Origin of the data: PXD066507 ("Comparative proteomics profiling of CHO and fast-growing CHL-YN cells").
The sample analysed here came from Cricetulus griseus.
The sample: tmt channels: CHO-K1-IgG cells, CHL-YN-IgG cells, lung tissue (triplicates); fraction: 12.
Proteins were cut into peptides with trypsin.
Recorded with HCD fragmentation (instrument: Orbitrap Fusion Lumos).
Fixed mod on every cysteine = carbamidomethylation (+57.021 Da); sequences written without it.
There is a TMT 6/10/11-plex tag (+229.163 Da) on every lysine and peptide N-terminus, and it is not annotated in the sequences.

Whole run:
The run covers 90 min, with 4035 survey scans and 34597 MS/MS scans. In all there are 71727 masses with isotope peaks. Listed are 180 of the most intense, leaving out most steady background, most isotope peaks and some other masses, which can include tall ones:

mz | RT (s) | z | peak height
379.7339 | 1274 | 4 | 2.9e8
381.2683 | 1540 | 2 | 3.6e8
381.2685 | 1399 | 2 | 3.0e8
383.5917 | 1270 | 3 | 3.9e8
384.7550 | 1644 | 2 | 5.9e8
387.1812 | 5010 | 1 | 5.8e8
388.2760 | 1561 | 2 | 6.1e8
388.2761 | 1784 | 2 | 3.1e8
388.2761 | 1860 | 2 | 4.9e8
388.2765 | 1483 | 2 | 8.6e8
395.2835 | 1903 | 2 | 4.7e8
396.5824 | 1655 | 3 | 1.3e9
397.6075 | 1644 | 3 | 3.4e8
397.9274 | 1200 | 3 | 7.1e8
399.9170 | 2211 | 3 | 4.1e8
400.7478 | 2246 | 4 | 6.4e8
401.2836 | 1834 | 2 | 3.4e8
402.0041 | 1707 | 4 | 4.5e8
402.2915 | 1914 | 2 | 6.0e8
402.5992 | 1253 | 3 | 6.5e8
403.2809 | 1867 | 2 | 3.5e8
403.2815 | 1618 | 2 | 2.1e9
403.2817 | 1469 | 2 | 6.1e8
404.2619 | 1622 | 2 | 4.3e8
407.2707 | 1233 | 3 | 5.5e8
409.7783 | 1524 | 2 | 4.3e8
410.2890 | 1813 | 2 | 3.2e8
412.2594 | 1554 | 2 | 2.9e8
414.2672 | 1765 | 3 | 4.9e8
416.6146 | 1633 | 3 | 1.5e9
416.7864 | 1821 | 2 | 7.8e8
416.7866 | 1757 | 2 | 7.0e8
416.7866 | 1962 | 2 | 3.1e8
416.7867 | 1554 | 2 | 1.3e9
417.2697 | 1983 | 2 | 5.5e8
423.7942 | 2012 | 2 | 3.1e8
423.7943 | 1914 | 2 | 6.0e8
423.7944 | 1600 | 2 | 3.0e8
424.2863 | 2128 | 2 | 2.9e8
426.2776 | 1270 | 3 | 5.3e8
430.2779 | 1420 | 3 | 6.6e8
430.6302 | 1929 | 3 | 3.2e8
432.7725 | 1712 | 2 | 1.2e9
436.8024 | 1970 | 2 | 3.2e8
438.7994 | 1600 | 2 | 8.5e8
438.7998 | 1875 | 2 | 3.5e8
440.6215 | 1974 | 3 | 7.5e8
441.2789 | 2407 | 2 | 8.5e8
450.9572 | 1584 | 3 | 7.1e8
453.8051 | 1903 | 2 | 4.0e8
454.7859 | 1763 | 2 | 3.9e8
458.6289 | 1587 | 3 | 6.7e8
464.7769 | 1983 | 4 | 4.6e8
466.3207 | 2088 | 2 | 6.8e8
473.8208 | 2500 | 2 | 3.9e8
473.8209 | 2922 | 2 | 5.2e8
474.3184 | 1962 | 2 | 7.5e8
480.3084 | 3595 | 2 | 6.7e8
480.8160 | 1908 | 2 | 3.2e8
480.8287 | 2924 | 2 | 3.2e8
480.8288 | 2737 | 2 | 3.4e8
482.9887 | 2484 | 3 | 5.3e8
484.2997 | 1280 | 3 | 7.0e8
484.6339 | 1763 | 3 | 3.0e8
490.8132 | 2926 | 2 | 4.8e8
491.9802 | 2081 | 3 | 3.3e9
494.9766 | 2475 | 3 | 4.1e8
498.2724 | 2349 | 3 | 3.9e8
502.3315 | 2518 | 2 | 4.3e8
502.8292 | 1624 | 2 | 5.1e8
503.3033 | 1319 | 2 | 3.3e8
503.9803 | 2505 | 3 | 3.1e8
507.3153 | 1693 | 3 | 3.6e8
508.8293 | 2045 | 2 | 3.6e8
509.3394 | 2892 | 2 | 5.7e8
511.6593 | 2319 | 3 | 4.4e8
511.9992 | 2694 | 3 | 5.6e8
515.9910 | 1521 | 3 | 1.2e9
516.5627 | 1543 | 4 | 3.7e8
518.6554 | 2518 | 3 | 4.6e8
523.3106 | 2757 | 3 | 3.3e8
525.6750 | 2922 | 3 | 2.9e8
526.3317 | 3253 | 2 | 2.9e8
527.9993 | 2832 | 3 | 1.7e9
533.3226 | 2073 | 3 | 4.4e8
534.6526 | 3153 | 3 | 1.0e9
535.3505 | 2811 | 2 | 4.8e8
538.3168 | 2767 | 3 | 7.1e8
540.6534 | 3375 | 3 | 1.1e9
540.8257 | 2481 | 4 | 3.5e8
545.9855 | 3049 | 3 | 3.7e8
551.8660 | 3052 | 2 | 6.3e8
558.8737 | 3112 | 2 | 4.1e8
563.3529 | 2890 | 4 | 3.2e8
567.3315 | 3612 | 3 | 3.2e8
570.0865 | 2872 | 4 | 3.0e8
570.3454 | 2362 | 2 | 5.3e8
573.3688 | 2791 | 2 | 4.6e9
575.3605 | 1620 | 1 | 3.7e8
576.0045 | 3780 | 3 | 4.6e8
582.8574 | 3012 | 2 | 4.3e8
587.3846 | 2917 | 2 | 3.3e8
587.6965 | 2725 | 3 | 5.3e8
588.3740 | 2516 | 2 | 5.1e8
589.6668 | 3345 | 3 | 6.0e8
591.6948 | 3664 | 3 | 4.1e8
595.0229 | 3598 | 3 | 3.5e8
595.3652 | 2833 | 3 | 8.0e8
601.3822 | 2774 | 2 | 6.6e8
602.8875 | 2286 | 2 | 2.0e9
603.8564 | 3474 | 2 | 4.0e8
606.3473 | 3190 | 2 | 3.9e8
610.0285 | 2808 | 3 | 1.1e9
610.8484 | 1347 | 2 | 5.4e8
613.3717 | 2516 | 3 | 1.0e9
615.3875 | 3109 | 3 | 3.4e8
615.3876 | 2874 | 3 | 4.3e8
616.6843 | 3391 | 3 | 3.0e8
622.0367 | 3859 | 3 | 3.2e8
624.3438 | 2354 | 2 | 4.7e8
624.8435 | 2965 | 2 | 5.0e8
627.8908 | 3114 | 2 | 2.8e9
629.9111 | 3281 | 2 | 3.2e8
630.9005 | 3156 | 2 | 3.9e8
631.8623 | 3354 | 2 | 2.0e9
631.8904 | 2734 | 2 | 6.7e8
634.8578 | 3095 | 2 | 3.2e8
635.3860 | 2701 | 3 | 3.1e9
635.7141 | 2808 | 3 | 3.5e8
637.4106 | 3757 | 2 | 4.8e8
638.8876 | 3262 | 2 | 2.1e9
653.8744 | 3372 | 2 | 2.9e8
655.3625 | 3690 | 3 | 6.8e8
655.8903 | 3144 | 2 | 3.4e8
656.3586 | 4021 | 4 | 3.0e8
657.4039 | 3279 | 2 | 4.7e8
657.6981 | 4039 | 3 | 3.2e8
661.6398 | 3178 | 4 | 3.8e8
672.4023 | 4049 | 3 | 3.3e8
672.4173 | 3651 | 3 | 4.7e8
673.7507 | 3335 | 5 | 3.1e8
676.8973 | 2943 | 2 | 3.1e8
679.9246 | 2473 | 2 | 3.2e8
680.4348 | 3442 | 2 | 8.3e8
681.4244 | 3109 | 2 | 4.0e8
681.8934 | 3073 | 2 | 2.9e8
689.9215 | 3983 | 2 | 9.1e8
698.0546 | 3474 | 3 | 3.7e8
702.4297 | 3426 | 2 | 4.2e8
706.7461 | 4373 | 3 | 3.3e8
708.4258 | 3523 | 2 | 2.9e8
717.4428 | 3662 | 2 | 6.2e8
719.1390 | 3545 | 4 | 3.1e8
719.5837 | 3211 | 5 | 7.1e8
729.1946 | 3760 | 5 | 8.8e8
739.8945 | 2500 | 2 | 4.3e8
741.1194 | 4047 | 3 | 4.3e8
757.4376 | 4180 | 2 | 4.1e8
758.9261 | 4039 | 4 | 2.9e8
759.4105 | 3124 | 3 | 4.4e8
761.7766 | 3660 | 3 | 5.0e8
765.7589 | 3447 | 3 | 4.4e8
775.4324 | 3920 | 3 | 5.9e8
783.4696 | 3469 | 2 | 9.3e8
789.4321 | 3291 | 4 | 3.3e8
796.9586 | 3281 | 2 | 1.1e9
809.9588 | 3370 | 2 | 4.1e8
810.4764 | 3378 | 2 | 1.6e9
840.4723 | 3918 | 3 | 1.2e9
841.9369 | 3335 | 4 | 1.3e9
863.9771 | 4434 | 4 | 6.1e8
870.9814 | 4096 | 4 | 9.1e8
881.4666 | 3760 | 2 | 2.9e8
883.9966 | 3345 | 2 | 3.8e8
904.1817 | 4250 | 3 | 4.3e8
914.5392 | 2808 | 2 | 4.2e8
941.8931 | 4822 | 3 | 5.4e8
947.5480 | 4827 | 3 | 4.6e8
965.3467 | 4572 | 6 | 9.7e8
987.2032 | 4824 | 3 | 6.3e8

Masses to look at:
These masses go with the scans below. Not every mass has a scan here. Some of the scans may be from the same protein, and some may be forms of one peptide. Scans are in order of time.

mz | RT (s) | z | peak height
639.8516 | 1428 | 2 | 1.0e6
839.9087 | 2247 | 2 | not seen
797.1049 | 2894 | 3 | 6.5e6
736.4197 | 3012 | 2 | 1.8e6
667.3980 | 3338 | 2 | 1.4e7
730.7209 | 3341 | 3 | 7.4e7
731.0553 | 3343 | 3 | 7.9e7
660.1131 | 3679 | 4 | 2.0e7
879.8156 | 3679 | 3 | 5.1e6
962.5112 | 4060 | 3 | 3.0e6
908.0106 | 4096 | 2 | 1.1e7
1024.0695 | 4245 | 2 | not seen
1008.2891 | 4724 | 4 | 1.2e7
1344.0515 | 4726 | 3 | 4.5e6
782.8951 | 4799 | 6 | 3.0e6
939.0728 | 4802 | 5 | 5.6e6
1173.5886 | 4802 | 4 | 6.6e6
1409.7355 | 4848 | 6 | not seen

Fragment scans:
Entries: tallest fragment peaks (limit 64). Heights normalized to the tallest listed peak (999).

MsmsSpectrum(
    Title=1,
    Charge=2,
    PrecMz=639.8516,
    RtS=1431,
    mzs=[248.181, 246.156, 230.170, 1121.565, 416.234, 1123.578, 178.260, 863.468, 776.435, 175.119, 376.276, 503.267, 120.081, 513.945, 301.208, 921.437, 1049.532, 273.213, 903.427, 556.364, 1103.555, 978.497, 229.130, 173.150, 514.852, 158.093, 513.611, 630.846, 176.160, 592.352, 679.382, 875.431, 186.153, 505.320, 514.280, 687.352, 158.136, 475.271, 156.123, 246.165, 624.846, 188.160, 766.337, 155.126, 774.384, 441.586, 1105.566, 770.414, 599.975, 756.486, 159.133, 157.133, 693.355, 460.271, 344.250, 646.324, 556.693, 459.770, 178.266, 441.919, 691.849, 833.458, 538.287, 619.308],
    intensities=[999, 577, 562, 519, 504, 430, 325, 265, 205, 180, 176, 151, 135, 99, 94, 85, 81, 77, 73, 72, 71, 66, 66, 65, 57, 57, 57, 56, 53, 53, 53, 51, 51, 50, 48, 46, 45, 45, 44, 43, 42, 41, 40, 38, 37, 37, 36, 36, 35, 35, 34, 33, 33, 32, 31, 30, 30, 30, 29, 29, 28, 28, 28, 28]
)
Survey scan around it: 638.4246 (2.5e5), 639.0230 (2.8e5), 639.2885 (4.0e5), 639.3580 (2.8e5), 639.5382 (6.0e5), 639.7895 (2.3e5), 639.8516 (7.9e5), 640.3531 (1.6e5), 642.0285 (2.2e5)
Peak annotations: y_1 = 376.276; y_2 = 505.320; y_3 = 592.352; y_4 = 679.382; y_5 = 776.435; y_6 = 863.468; y_7 = 978.497; b_1 = 301.208; b_2 = 416.234; b_3 = 503.267; b_5 = 687.352; b_6 = 774.384; b_7 = 903.427; a_1 = 273.213; a_3 = 475.271; a_7 = 875.431; precursor-H2O++ = 630.846; whole tag = 230.170
Shortlist:
* ADSPSSEK: firm, 99%
Protein: LIM and calponin-likey domains-containing protein 1 (I79_020299, G3I9P5)

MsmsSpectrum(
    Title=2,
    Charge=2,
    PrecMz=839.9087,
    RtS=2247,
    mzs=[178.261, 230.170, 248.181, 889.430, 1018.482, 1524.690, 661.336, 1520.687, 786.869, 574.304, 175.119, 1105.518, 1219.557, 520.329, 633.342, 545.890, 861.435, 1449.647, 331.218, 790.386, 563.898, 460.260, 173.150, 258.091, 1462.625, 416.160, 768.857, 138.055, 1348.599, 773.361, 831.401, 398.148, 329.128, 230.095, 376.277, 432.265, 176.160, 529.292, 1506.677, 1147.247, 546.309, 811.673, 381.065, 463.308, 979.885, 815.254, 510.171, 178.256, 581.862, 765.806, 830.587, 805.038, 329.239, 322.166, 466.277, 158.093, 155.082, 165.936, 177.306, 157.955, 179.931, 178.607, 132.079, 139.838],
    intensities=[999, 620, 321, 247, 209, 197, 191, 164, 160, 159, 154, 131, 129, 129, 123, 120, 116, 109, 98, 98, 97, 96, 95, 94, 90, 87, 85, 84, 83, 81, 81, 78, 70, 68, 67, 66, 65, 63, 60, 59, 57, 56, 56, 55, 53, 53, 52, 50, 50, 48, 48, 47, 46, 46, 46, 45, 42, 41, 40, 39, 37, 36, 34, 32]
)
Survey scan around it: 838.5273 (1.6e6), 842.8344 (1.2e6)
Peak annotations: y_1 = 175.119; y_7 = 790.386; y_9 = 1018.482; y_10 = 1105.518; y_11 = 1219.557; y_12 = 1348.599; b_1 = 331.218; b_2 = 460.260; b_3 = 574.304; b_4 = 661.336; b_6 = 889.430; y_1-NH3 = 158.093; y_7-NH3 = 773.361; a_2 = 432.265; a_3 = 546.309; a_4 = 633.342; a_6 = 861.435; precursor-NH3++ = 831.401; internal PCA = 329.128; internal PCAS = 416.160; whole tag = 230.170
Shortlist:
* TENSPMPCASVTR: firm, 99%
Protein: Cell division cycle-associated protein 2 isoform X1 (Cdca2, A0A9J7J9D0)

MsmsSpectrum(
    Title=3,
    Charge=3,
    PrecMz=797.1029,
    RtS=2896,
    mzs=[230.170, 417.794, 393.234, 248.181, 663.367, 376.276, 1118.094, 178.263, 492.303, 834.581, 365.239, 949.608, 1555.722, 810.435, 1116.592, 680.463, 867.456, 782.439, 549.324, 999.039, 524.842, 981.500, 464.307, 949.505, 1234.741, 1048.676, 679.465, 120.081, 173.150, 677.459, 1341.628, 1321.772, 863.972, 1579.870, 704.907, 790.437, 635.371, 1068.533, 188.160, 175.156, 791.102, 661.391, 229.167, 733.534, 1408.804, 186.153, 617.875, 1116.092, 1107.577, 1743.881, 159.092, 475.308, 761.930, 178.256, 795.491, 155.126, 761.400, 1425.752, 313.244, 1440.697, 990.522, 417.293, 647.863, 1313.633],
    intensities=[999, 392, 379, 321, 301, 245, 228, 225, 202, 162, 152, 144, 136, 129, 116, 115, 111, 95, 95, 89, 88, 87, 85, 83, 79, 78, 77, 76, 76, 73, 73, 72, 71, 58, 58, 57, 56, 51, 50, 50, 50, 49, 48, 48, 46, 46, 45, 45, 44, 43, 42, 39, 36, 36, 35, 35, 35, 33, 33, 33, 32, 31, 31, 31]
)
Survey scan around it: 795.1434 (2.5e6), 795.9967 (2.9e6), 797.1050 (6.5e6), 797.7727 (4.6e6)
Peak annotations: y_1 = 376.276; y_2 = 733.534; y_3 = 834.581; y_3++ = 417.794; y_4 = 949.608; y_4++ = 475.308; y_5 = 1048.676; y_5++ = 524.842; y_7 = 1234.741; y_7++ = 617.875; y_8 = 1321.772; y_8++ = 661.391; y_9 = 1408.804; y_9++ = 704.907; y_10++ = 761.930; y_11 = 1579.870; y_11++ = 790.437; y_12++ = 863.972; y_14++ = 949.505; y_15++ = 999.039; b_1 = 393.234; b_2 = 492.303; b_3 = 549.324; b_4 = 663.367; b_5 = 810.435; b_6 = 867.456; b_7 = 981.500; b_8 = 1068.533; b_11 = 1341.628; b_12 = 1440.697; b_13 = 1555.722; y_15-NH3++ = 990.522; a_1 = 365.239; a_2 = 464.307; a_4 = 635.371; a_5 = 782.439; a_11 = 1313.633; precursor-H2O+++ = 791.102; F immonium = 120.081; whole tag = 230.170
Shortlist:
* YVGNFGNSSGEVDTKK: firm, 99%
Protein: Polycystin-2-like protein 1 (I79_016397, G3HZA1)

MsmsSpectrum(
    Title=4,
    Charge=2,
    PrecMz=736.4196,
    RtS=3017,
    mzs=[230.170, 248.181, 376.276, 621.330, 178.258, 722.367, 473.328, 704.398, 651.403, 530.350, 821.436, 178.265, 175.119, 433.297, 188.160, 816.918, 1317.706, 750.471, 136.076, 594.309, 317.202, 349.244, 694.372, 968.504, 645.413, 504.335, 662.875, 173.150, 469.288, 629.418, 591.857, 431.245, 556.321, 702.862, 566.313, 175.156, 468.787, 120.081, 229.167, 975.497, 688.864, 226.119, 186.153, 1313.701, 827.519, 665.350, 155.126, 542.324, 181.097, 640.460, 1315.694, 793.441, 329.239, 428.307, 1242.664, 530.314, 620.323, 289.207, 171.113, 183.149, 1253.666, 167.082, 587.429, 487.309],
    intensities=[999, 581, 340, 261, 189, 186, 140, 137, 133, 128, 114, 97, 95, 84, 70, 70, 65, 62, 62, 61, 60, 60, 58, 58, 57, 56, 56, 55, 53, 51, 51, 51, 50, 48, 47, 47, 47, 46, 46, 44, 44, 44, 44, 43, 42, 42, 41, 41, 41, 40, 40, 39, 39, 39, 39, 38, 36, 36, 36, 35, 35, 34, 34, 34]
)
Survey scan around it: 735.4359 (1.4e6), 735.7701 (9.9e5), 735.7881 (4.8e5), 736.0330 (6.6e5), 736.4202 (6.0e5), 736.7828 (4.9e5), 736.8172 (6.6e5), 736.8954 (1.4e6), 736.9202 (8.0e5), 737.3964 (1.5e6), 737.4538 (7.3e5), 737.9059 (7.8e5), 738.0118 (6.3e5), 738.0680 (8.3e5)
Peak annotations: y_1 = 376.276; y_2 = 504.335; y_3 = 651.403; y_4 = 750.471; b_1 = 317.202; b_2 = 431.245; b_3 = 594.309; b_4 = 722.367; b_5 = 821.436; b_6 = 968.504; y_2-NH3 = 487.309; a_1 = 289.207; a_3 = 566.313; a_4 = 694.372; a_5 = 793.441; F immonium = 120.081; Y immonium = 136.076; whole tag = 230.170
Shortlist:
* SNYQVFQK: firm, 99%
Protein: Mediator of RNA polymerase II transcription subunit 27 (Med27, G3I9P4)

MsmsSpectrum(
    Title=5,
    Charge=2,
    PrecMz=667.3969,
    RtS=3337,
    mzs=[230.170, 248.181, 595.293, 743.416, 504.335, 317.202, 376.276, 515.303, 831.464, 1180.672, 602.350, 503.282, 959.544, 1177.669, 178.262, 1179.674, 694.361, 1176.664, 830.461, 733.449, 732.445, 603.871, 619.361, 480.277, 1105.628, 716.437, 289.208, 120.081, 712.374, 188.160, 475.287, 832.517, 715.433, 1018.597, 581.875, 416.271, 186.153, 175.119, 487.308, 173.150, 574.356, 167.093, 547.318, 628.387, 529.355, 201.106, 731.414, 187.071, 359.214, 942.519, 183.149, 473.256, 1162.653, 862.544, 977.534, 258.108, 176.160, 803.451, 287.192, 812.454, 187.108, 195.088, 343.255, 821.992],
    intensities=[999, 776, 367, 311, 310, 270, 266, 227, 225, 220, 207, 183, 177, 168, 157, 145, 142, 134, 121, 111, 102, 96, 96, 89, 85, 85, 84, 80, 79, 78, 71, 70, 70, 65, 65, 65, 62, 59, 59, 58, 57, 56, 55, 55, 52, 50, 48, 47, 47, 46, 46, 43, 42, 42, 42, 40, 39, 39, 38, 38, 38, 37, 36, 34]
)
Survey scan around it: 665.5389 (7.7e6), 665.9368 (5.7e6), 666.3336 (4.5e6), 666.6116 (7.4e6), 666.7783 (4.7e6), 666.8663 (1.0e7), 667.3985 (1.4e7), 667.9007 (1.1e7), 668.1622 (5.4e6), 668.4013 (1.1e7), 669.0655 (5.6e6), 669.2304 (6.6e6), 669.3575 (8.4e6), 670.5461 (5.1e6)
Peak annotations: y_1 = 376.276; y_2 = 504.335; y_3 = 619.361; y_4 = 732.445; b_1 = 317.202; b_2 = 503.282; b_3 = 602.350; b_4 = 715.433; b_5 = 830.461; y_2-NH3 = 487.308; b_5-H2O = 812.454; a_1 = 289.208; a_2 = 475.287; a_3 = 574.356; whole tag = 230.170
Shortlist:
* SWVIDQK: firm, 99%
Protein: Obg-like ATPase 1 (Ola1, A0A8C2LGT8)

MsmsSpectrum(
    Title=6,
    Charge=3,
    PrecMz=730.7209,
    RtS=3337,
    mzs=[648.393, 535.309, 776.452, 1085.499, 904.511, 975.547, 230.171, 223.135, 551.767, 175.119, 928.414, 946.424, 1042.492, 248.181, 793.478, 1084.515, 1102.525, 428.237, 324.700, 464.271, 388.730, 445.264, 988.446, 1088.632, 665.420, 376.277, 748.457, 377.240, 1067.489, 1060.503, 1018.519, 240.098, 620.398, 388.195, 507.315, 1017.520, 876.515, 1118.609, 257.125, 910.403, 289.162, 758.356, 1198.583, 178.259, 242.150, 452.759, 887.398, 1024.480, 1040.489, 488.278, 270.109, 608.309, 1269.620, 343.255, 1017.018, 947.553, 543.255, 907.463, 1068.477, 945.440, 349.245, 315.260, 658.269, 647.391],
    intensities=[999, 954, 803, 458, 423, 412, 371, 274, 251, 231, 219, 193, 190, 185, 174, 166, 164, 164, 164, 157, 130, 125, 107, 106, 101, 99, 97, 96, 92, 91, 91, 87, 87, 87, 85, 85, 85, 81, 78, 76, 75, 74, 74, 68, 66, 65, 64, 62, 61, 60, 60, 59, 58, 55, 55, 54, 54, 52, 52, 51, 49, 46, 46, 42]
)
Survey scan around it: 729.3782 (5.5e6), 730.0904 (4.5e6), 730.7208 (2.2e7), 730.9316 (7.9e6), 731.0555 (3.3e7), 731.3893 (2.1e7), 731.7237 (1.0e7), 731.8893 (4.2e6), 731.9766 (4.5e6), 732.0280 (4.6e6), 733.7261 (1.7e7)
Peak annotations: y_1 = 175.119; y_3 = 445.264; y_3++ = 223.135; y_6++ = 388.195; y_9 = 1102.525; y_9++ = 551.767; y_10++ = 608.309; y_16++ = 907.463; b_1 = 377.240; b_2 = 464.271; b_3 = 535.309; b_4 = 648.393; b_5 = 776.452; b_6 = 904.511; b_7 = 975.547; b_8 = 1088.632; y_3-NH3 = 428.237; y_6-NH3 = 758.356; y_7-NH3 = 887.398; y_8-NH3 = 988.446; y_9-H2O = 1084.515; y_9-NH3 = 1085.499; y_10-NH3 = 1198.583; y_11-NH3 = 1269.620; a_1 = 349.245; a_3 = 507.315; a_4 = 620.398; a_5 = 748.457; a_6 = 876.515; a_7 = 947.553; internal LQ = 242.150; internal QQ = 257.125; internal PTENTD = 658.269; whole tag = 230.171
Shortlist:
* FSALQQALPTENTDNRR: firm, 99%
Protein: Eukaryotic translation initiation factor 4, gamma 1 (Eif4g1, A0A8C2QPL5)

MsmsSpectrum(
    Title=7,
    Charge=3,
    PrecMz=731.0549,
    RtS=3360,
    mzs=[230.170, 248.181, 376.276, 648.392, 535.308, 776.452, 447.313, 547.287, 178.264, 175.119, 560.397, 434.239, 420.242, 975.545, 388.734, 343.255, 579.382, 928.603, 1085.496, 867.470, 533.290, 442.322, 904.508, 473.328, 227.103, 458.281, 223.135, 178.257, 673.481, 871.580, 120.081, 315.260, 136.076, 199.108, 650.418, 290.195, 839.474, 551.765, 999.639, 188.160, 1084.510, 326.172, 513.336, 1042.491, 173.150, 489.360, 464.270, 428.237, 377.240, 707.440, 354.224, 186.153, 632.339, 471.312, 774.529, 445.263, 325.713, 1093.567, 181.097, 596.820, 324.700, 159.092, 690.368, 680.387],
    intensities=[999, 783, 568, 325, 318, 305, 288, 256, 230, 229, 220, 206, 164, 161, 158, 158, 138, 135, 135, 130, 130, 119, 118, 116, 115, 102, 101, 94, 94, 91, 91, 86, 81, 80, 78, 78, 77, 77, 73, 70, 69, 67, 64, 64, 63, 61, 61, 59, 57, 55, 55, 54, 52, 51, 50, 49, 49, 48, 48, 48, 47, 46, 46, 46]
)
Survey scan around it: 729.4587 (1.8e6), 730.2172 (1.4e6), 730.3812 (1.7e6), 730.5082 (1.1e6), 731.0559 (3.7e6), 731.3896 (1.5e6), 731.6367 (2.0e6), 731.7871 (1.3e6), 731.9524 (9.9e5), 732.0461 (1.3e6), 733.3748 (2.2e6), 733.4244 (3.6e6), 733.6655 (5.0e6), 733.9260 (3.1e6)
Peak annotations: y_1 = 175.119; y_3 = 445.263; y_3++ = 223.135; y_9++ = 551.765; b_1 = 377.240; b_2 = 464.270; b_3 = 535.308; b_4 = 648.392; b_5 = 776.452; b_6 = 904.508; b_7 = 975.545; y_3-NH3 = 428.237; y_9-H2O = 1084.510; y_9-NH3 = 1085.496; F immonium = 120.081; whole tag = 230.170
Shortlist:
* FSALQQALPTENTDNRR at M+1: firm, 99%
Protein: Eukaryotic translation initiation factor 4, gamma 1 (Eif4g1, A0A8C2QPL5)

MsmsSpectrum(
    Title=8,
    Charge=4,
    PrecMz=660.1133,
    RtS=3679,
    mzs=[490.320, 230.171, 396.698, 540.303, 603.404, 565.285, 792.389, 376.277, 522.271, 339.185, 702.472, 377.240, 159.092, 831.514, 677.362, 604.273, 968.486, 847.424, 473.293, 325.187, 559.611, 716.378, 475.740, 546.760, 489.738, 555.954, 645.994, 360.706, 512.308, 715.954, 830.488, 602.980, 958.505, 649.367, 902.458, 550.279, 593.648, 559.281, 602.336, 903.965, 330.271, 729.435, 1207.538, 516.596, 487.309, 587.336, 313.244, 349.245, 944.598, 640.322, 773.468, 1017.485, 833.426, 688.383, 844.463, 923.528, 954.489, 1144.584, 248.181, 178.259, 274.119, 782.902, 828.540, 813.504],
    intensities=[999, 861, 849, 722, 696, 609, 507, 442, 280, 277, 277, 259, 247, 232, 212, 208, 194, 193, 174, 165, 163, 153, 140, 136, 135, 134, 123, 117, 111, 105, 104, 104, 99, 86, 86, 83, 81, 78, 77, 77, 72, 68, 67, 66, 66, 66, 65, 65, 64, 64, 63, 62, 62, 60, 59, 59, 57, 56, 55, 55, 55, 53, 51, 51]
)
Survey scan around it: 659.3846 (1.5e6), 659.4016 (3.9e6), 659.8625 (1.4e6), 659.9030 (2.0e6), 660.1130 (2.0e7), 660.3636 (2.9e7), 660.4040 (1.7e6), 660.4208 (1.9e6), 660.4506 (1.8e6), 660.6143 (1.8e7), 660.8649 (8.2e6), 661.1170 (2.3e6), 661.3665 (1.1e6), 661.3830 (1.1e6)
Peak annotations: y_1 = 376.277; y_2 = 490.320; y_3 = 603.404; y_4 = 702.472; y_5 = 831.514; y_6 = 944.598; y_8++ = 715.954; y_9++ = 773.468; y_10++ = 830.488; y_11++ = 923.528; b_1 = 377.240; b_2 = 540.303; b_3 = 677.362; b_3++ = 339.185; b_4 = 792.389; b_4++ = 396.698; b_5++ = 489.738; b_6++ = 546.760; b_7 = 1207.538; b_7++ = 604.273; b_8++ = 782.902; b_8+++ = 522.271; b_9++ = 847.424; b_9+++ = 565.285; b_10++ = 903.965; b_10+++ = 602.980; b_11++ = 968.486; b_11+++ = 645.994; y_2-NH3 = 473.293; y_5-H2O = 813.504; a_1 = 349.245; a_2 = 512.308; a_3 = 649.367; internal KE = 487.309; internal NDK = 587.336; internal DKE = 602.336; internal NDKE = 716.378; internal KEIE = 729.435; W immonium = 159.092; whole tag = 230.171
Shortlist:
* FYHDWNDKEIEVLNK: firm, 99%
Protein: Obg-like ATPase 1 (Ola1, A0A8C2LGT8)

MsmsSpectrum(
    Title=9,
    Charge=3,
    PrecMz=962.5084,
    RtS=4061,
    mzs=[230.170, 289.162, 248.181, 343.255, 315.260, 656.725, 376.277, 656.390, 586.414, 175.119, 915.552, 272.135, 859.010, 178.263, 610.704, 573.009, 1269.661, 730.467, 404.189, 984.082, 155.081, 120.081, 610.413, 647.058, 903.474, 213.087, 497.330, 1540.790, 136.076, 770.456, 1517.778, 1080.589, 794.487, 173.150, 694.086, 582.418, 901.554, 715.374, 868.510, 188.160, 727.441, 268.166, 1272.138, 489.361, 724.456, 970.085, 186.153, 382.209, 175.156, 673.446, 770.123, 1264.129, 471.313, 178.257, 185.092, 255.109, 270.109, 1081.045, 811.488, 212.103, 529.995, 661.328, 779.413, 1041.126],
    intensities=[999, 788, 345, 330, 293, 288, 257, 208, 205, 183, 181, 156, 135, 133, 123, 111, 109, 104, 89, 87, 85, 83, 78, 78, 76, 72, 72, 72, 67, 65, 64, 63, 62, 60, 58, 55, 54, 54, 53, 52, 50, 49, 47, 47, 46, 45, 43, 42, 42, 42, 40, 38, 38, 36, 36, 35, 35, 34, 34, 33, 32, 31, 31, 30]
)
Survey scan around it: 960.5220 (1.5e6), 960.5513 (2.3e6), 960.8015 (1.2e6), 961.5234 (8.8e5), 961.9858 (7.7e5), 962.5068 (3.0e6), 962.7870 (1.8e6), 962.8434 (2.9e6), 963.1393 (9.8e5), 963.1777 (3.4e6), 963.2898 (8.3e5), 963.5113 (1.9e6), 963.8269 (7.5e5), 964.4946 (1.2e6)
Peak annotations: y_1 = 175.119; y_2 = 289.162; y_3 = 404.189; y_6 = 715.374; y_14++ = 779.413; y_16++ = 903.474; y_24++ = 1272.138; b_1 = 343.255; b_3 = 497.330; b_4 = 610.413; b_5 = 724.456; b_6 = 811.488; b_7 = 868.510; b_9 = 1080.589; y_2-NH3 = 272.135; y_14-NH3 = 1540.790; a_1 = 315.260; a_4 = 582.418; internal PGI = 268.166; internal GPD = 270.109; internal PGIN = 382.209; F immonium = 120.081; whole tag = 230.170
Shortlist:
* LPGINSGPDFTPSFANLGRPTLN(deam)NR: firm, 99%
Protein: Eukaryotic translation initiation factor 4, gamma 1 (Eif4g1, A0A8C2QPL5)

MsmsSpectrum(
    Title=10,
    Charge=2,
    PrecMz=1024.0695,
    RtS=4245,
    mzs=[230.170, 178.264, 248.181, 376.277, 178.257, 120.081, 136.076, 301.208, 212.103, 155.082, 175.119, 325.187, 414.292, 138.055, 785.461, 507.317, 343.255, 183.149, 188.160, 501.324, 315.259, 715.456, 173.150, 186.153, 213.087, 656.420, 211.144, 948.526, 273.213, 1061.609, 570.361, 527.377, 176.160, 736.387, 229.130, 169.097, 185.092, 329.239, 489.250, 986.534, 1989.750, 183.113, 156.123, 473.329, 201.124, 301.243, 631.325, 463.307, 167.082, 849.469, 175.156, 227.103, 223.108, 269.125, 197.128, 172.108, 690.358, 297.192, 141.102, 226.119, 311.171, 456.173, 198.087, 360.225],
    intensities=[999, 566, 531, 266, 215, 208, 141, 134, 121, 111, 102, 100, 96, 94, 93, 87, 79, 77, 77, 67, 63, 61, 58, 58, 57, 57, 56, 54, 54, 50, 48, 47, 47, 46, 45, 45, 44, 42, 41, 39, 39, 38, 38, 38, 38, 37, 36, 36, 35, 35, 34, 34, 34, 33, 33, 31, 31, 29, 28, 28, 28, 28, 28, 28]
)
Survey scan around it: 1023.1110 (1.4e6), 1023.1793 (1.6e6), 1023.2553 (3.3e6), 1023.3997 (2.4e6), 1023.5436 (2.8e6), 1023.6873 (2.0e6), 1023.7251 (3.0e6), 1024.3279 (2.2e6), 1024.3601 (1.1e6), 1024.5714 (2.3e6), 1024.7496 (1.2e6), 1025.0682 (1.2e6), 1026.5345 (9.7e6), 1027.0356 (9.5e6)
Peak annotations: y_1 = 376.277; y_2 = 507.317; y_4 = 736.387; y_5 = 849.469; y_6 = 986.534; b_1 = 301.208; b_2 = 414.292; b_3 = 527.377; b_4 = 656.420; b_5 = 785.461; b_6 = 948.526; b_7 = 1061.609; a_1 = 273.213; Y immonium = 136.076; whole tag = 230.170
Shortlist:
* AIIEEYLHLNDMK: firm, 99%
Protein: Eukaryotic translation initiation factor 4, gamma 1 (Eif4g1, A0A8C2QPL5)

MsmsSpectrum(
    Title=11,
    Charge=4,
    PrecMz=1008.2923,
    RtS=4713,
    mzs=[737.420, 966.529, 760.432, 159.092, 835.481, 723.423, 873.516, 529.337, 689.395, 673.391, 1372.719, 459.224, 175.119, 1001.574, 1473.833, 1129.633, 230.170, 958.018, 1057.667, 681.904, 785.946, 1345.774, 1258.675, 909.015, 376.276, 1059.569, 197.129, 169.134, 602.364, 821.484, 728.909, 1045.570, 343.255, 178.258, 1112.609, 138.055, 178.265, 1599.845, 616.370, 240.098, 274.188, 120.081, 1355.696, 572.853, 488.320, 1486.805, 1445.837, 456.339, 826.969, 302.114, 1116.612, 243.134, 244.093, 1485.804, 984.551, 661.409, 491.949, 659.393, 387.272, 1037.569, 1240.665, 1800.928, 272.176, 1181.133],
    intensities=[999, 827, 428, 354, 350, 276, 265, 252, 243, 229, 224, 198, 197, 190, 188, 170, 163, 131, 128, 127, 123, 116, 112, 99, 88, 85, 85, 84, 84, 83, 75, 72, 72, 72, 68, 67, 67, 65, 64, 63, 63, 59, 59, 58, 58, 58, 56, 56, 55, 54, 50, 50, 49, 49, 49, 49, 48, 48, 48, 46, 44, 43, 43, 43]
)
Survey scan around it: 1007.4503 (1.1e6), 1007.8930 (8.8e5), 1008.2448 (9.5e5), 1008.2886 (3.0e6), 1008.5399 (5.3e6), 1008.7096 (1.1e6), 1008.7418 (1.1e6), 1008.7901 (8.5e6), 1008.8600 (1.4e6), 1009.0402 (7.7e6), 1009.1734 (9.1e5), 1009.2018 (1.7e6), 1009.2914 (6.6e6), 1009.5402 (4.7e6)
Peak annotations: y_1 = 175.119; y_2 = 274.188; y_3 = 387.272; y_4 = 488.320; y_5 = 602.364; y_6 = 689.395; y_7 = 760.432; y_8 = 873.516; y_9 = 1001.574; y_10 = 1129.633; y_11 = 1258.675; y_12 = 1372.719; y_13 = 1485.804; y_14 = 1599.845; b_1 = 343.255; b_2 = 456.339; b_5 = 1057.667; b_5++ = 529.337; b_6++ = 572.853; b_7++ = 616.370; b_8 = 1345.774; b_8++ = 673.391; b_9 = 1473.833; b_9++ = 737.420; b_10++ = 785.946; b_11++ = 835.481; b_12++ = 909.015; b_13++ = 966.529; b_14++ = 1059.569; y_9-NH3 = 984.551; y_10-NH3 = 1112.609; y_11-H2O = 1240.665; y_12-NH3 = 1355.696; b_9-NH3++ = 728.909; b_11-NH3++ = 826.969; b_13-NH3++ = 958.018; a_9 = 1445.837; internal PV-CO = 169.134; internal PV = 197.129; internal IE = 243.134; internal NE = 244.093; internal DW = 302.114; internal PVFD = 459.224; F immonium = 120.081; W immonium = 159.092; whole tag = 230.170; y_13 isotope = 1486.805
Shortlist:
* LLKEDSSNQPVFDWIEANLNEQQIASNTLVR: firm, 99%
Protein: Eukaryotic translation initiation factor 4, gamma 1 (Eif4g1, A0A8C2QPL5)

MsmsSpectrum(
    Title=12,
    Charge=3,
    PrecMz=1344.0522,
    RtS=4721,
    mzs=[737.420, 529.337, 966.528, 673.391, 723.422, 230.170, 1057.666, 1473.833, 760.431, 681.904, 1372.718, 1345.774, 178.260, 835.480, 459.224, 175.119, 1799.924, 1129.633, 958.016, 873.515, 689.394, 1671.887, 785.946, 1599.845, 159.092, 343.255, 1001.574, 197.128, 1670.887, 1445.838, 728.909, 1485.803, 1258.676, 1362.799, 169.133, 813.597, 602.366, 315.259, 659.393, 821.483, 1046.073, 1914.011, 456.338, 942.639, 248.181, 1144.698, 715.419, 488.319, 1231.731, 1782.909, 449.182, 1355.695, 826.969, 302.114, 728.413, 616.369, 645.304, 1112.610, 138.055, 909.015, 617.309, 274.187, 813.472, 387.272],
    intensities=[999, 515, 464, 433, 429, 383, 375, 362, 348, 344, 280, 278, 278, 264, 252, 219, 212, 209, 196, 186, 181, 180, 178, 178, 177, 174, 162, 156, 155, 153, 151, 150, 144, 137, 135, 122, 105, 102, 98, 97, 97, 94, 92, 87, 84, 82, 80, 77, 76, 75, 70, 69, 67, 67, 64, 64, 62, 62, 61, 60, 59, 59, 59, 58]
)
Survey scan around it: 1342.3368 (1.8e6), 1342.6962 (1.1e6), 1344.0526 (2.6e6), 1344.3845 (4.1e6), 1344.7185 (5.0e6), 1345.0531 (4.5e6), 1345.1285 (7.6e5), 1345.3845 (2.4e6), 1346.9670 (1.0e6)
The same neutral mass as scan 11, in a different charge state and at about the same time. Recurring here: that scan's y_7, y_8, y_9, y_10, y_11, y_12, y_13 and y_14.
Peak annotations: y_1 = 175.119; y_2 = 274.187; y_3 = 387.272; y_4 = 488.319; y_5 = 602.366; y_6 = 689.394; y_7 = 760.431; y_8 = 873.515; y_9 = 1001.574; y_10 = 1129.633; y_11 = 1258.676; y_12 = 1372.718; y_13 = 1485.803; y_14 = 1599.845; y_15 = 1670.887; y_16 = 1799.924; b_1 = 343.255; b_2 = 456.338; b_3 = 813.597; b_4 = 942.639; b_5 = 1057.666; b_5++ = 529.337; b_6 = 1144.698; b_7 = 1231.731; b_7++ = 616.369; b_8 = 1345.774; b_8++ = 673.391; b_9 = 1473.833; b_9++ = 737.420; b_10++ = 785.946; b_11++ = 835.480; b_12++ = 909.015; b_13++ = 966.528; y_10-NH3 = 1112.610; y_12-NH3 = 1355.695; y_16-NH3 = 1782.909; b_9-H2O++ = 728.413; b_9-NH3++ = 728.909; b_11-NH3++ = 826.969; b_13-NH3++ = 958.016; a_1 = 315.259; a_9 = 1445.838; internal PV-CO = 169.133; internal PV = 197.128; internal DW = 302.114; internal FDW = 449.182; internal PVFD = 459.224; internal PVFDW = 645.304; internal LKED = 715.419; W immonium = 159.092; whole tag = 230.170; y_15 isotope = 1671.887
Shortlist:
* LLKEDSSNQPVFDWIEANLNEQQIASNTLVR: firm, 99%
Protein: Eukaryotic translation initiation factor 4, gamma 1 (Eif4g1, A0A8C2QPL5)

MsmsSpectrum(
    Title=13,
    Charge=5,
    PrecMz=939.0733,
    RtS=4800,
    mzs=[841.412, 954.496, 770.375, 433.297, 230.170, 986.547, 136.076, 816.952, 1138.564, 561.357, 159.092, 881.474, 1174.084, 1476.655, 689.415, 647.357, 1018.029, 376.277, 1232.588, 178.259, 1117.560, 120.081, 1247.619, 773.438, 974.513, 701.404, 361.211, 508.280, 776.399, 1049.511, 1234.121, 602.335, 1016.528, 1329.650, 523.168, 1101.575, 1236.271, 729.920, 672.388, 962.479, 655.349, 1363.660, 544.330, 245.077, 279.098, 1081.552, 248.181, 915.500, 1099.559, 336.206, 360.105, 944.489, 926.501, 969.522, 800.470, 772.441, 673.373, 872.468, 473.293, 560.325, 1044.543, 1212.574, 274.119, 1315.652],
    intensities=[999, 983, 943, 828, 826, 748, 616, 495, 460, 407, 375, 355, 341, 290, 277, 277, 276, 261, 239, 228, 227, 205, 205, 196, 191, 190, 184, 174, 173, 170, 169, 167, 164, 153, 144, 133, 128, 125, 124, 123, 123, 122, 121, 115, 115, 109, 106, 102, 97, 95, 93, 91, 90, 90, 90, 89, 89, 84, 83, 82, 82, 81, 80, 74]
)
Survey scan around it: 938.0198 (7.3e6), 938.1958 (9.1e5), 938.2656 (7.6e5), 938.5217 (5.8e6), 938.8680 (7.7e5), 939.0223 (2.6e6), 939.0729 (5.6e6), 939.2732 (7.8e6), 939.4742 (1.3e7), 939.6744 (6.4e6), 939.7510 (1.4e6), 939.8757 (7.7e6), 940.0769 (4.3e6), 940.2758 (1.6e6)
Peak annotations: y_1 = 376.277; y_2 = 433.297; y_3 = 561.357; y_4 = 689.415; y_7 = 986.547; y_8 = 1101.575; y_9++ = 729.920; y_10++ = 773.438; y_11++ = 816.952; y_12++ = 881.474; y_13++ = 974.513; y_14++ = 1018.029; y_15++ = 1099.559; b_1 = 361.211; b_2 = 508.280; b_3 = 655.349; b_4 = 770.375; b_5 = 841.412; b_6 = 954.496; b_7 = 1117.560; b_8 = 1232.588; b_10 = 1476.655; b_13++ = 1016.528; b_15++ = 1138.564; b_16++ = 1174.084; b_17++ = 1247.619; y_3-NH3 = 544.330; y_4-NH3 = 672.388; y_6-NH3 = 872.468; y_7-NH3 = 969.522; b_19-H2O++ = 1363.660; a_6 = 926.501; internal DE = 245.077; internal SW = 274.119; internal YD = 279.098; internal DED = 360.105; internal KD = 473.293; internal YDED = 523.168; internal SKD = 560.325; internal KED = 602.335; internal SSKD = 647.357; internal KEDA = 673.373; internal VKED = 701.404; F immonium = 120.081; Y immonium = 136.076; W immonium = 159.092; whole tag = 230.170
Shortlist:
* MFFDALYDEDVVKEDAFYSWESSKDPAEQQGK: firm, 99%
Protein: Eukaryotic translation initiation factor 4, gamma 1 (Eif4g1, A0A8C2QPL5)

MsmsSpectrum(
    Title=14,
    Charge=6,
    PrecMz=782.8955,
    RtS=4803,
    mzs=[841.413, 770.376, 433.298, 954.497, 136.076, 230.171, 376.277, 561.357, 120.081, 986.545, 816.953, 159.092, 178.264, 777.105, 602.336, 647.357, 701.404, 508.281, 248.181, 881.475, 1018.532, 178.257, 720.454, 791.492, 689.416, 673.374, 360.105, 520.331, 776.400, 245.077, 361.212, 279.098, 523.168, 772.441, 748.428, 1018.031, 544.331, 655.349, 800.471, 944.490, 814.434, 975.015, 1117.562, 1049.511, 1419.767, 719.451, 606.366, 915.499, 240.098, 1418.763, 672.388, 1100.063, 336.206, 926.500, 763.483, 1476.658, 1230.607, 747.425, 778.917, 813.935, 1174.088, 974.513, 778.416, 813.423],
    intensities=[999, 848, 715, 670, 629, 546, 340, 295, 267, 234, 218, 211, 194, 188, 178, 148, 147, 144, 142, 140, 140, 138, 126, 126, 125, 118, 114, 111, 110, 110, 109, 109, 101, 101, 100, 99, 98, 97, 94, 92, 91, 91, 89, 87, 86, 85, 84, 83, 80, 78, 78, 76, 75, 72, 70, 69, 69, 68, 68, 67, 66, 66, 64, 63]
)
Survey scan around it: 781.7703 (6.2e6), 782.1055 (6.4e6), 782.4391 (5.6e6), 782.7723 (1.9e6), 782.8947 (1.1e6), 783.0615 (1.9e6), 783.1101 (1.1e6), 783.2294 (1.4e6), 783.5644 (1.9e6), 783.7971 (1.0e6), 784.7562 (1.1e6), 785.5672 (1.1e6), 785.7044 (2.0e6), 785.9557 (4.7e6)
Peak annotations: y_1 = 376.277; y_2 = 433.298; y_3 = 561.357; y_4 = 689.416; y_7 = 986.545; y_11++ = 816.953; y_12++ = 881.475; y_13++ = 974.513; y_14++ = 1018.031; b_1 = 361.212; b_2 = 508.281; b_3 = 655.349; b_4 = 770.376; b_5 = 841.413; b_6 = 954.497; b_7 = 1117.562; b_10 = 1476.658; b_16++ = 1174.088; y_3-NH3 = 544.331; y_4-NH3 = 672.388; a_5 = 813.423; a_6 = 926.500; internal DE = 245.077; internal YD = 279.098; internal DED = 360.105; internal YDED = 523.168; internal KED = 602.336; internal SSKD = 647.357; internal KEDA = 673.374; internal VKED = 701.404; F immonium = 120.081; Y immonium = 136.076; W immonium = 159.092; whole tag = 230.171; y_13++ isotope = 975.015; y_14++ isotope = 1018.532
Shortlist:
* MFFDALYDEDVVKEDAFYSWESSKDPAEQQGK at M+1: firm, 99%
Protein: Eukaryotic translation initiation factor 4, gamma 1 (Eif4g1, A0A8C2QPL5)

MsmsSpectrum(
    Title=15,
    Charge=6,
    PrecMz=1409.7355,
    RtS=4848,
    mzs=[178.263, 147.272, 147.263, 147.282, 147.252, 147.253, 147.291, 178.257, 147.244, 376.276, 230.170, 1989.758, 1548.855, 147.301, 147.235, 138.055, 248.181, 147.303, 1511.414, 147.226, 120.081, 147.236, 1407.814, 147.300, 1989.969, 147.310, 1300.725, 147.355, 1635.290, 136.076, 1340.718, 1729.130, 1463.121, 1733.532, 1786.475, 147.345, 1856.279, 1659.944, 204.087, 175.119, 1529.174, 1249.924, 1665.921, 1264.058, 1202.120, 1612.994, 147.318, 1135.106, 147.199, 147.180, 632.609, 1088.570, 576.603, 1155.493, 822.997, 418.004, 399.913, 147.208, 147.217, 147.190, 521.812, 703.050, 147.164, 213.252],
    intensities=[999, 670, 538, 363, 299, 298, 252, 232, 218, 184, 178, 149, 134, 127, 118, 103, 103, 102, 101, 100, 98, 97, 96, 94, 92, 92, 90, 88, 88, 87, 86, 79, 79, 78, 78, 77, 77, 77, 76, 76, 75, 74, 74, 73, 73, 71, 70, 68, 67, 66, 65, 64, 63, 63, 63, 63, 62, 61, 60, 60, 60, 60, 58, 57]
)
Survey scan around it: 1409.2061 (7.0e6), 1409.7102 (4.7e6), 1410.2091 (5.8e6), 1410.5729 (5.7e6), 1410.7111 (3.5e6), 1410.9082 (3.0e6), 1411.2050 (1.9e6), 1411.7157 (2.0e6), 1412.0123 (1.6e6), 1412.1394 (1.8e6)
Peak annotations: none made
Shortlist: unassigned

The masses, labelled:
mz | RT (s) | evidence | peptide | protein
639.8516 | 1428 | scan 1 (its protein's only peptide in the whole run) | ADSPSSEK | LIM and calponin-likey domains-containing protein 1 (G3I9P5) (rests on one peptide)
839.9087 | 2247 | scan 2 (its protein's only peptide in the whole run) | TENSPMPCASVTR | Cdca2 (rests on one peptide)
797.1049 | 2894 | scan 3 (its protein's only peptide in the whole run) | YVGNFGNSSGEVDTKK | Polycystin-2-like protein 1 (G3HZA1) (rests on one peptide)
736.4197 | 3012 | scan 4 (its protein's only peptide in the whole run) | SNYQVFQK | Med27 (rests on one peptide)
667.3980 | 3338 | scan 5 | SWVIDQK | Ola1
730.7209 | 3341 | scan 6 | FSALQQALPTENTDNRR | Eif4g1
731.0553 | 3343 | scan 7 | FSALQQALPTENTDNRR at M+1 | Eif4g1
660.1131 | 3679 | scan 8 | FYHDWNDKEIEVLNK | Ola1
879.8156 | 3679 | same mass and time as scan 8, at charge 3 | FYHDWNDKEIEVLNK | Ola1
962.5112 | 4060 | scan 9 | LPGINSGPDFTPSFANLGRPTLN(deam)NR | Eif4g1
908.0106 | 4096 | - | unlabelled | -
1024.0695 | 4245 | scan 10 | AIIEEYLHLNDMK | Eif4g1
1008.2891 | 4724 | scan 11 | LLKEDSSNQPVFDWIEANLNEQQIASNTLVR | Eif4g1
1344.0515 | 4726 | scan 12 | LLKEDSSNQPVFDWIEANLNEQQIASNTLVR | Eif4g1
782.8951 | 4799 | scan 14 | MFFDALYDEDVVKEDAFYSWESSKDPAEQQGK at M+1 | Eif4g1
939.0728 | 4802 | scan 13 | MFFDALYDEDVVKEDAFYSWESSKDPAEQQGK | Eif4g1
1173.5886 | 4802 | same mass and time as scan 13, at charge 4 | MFFDALYDEDVVKEDAFYSWESSKDPAEQQGK | Eif4g1
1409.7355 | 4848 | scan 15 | unlabelled | -

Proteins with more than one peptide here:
- Scans 5 and 8: 2 peptides of Obg-like ATPase 1 (Ola1, A0A8C2LGT8). These scans cover residues 191-197 and 202-216 of its 396 residues.
- Scans 6, 7, 9, 10, 11, 12, 13 and 14: 5 peptides of Eukaryotic translation initiation factor 4, gamma 1 (Eif4g1, A0A8C2QPL5). These scans cover residues 655-679, 1121-1137, 1244-1256, 1446-1476 and 1540-1571 of its 1596 residues.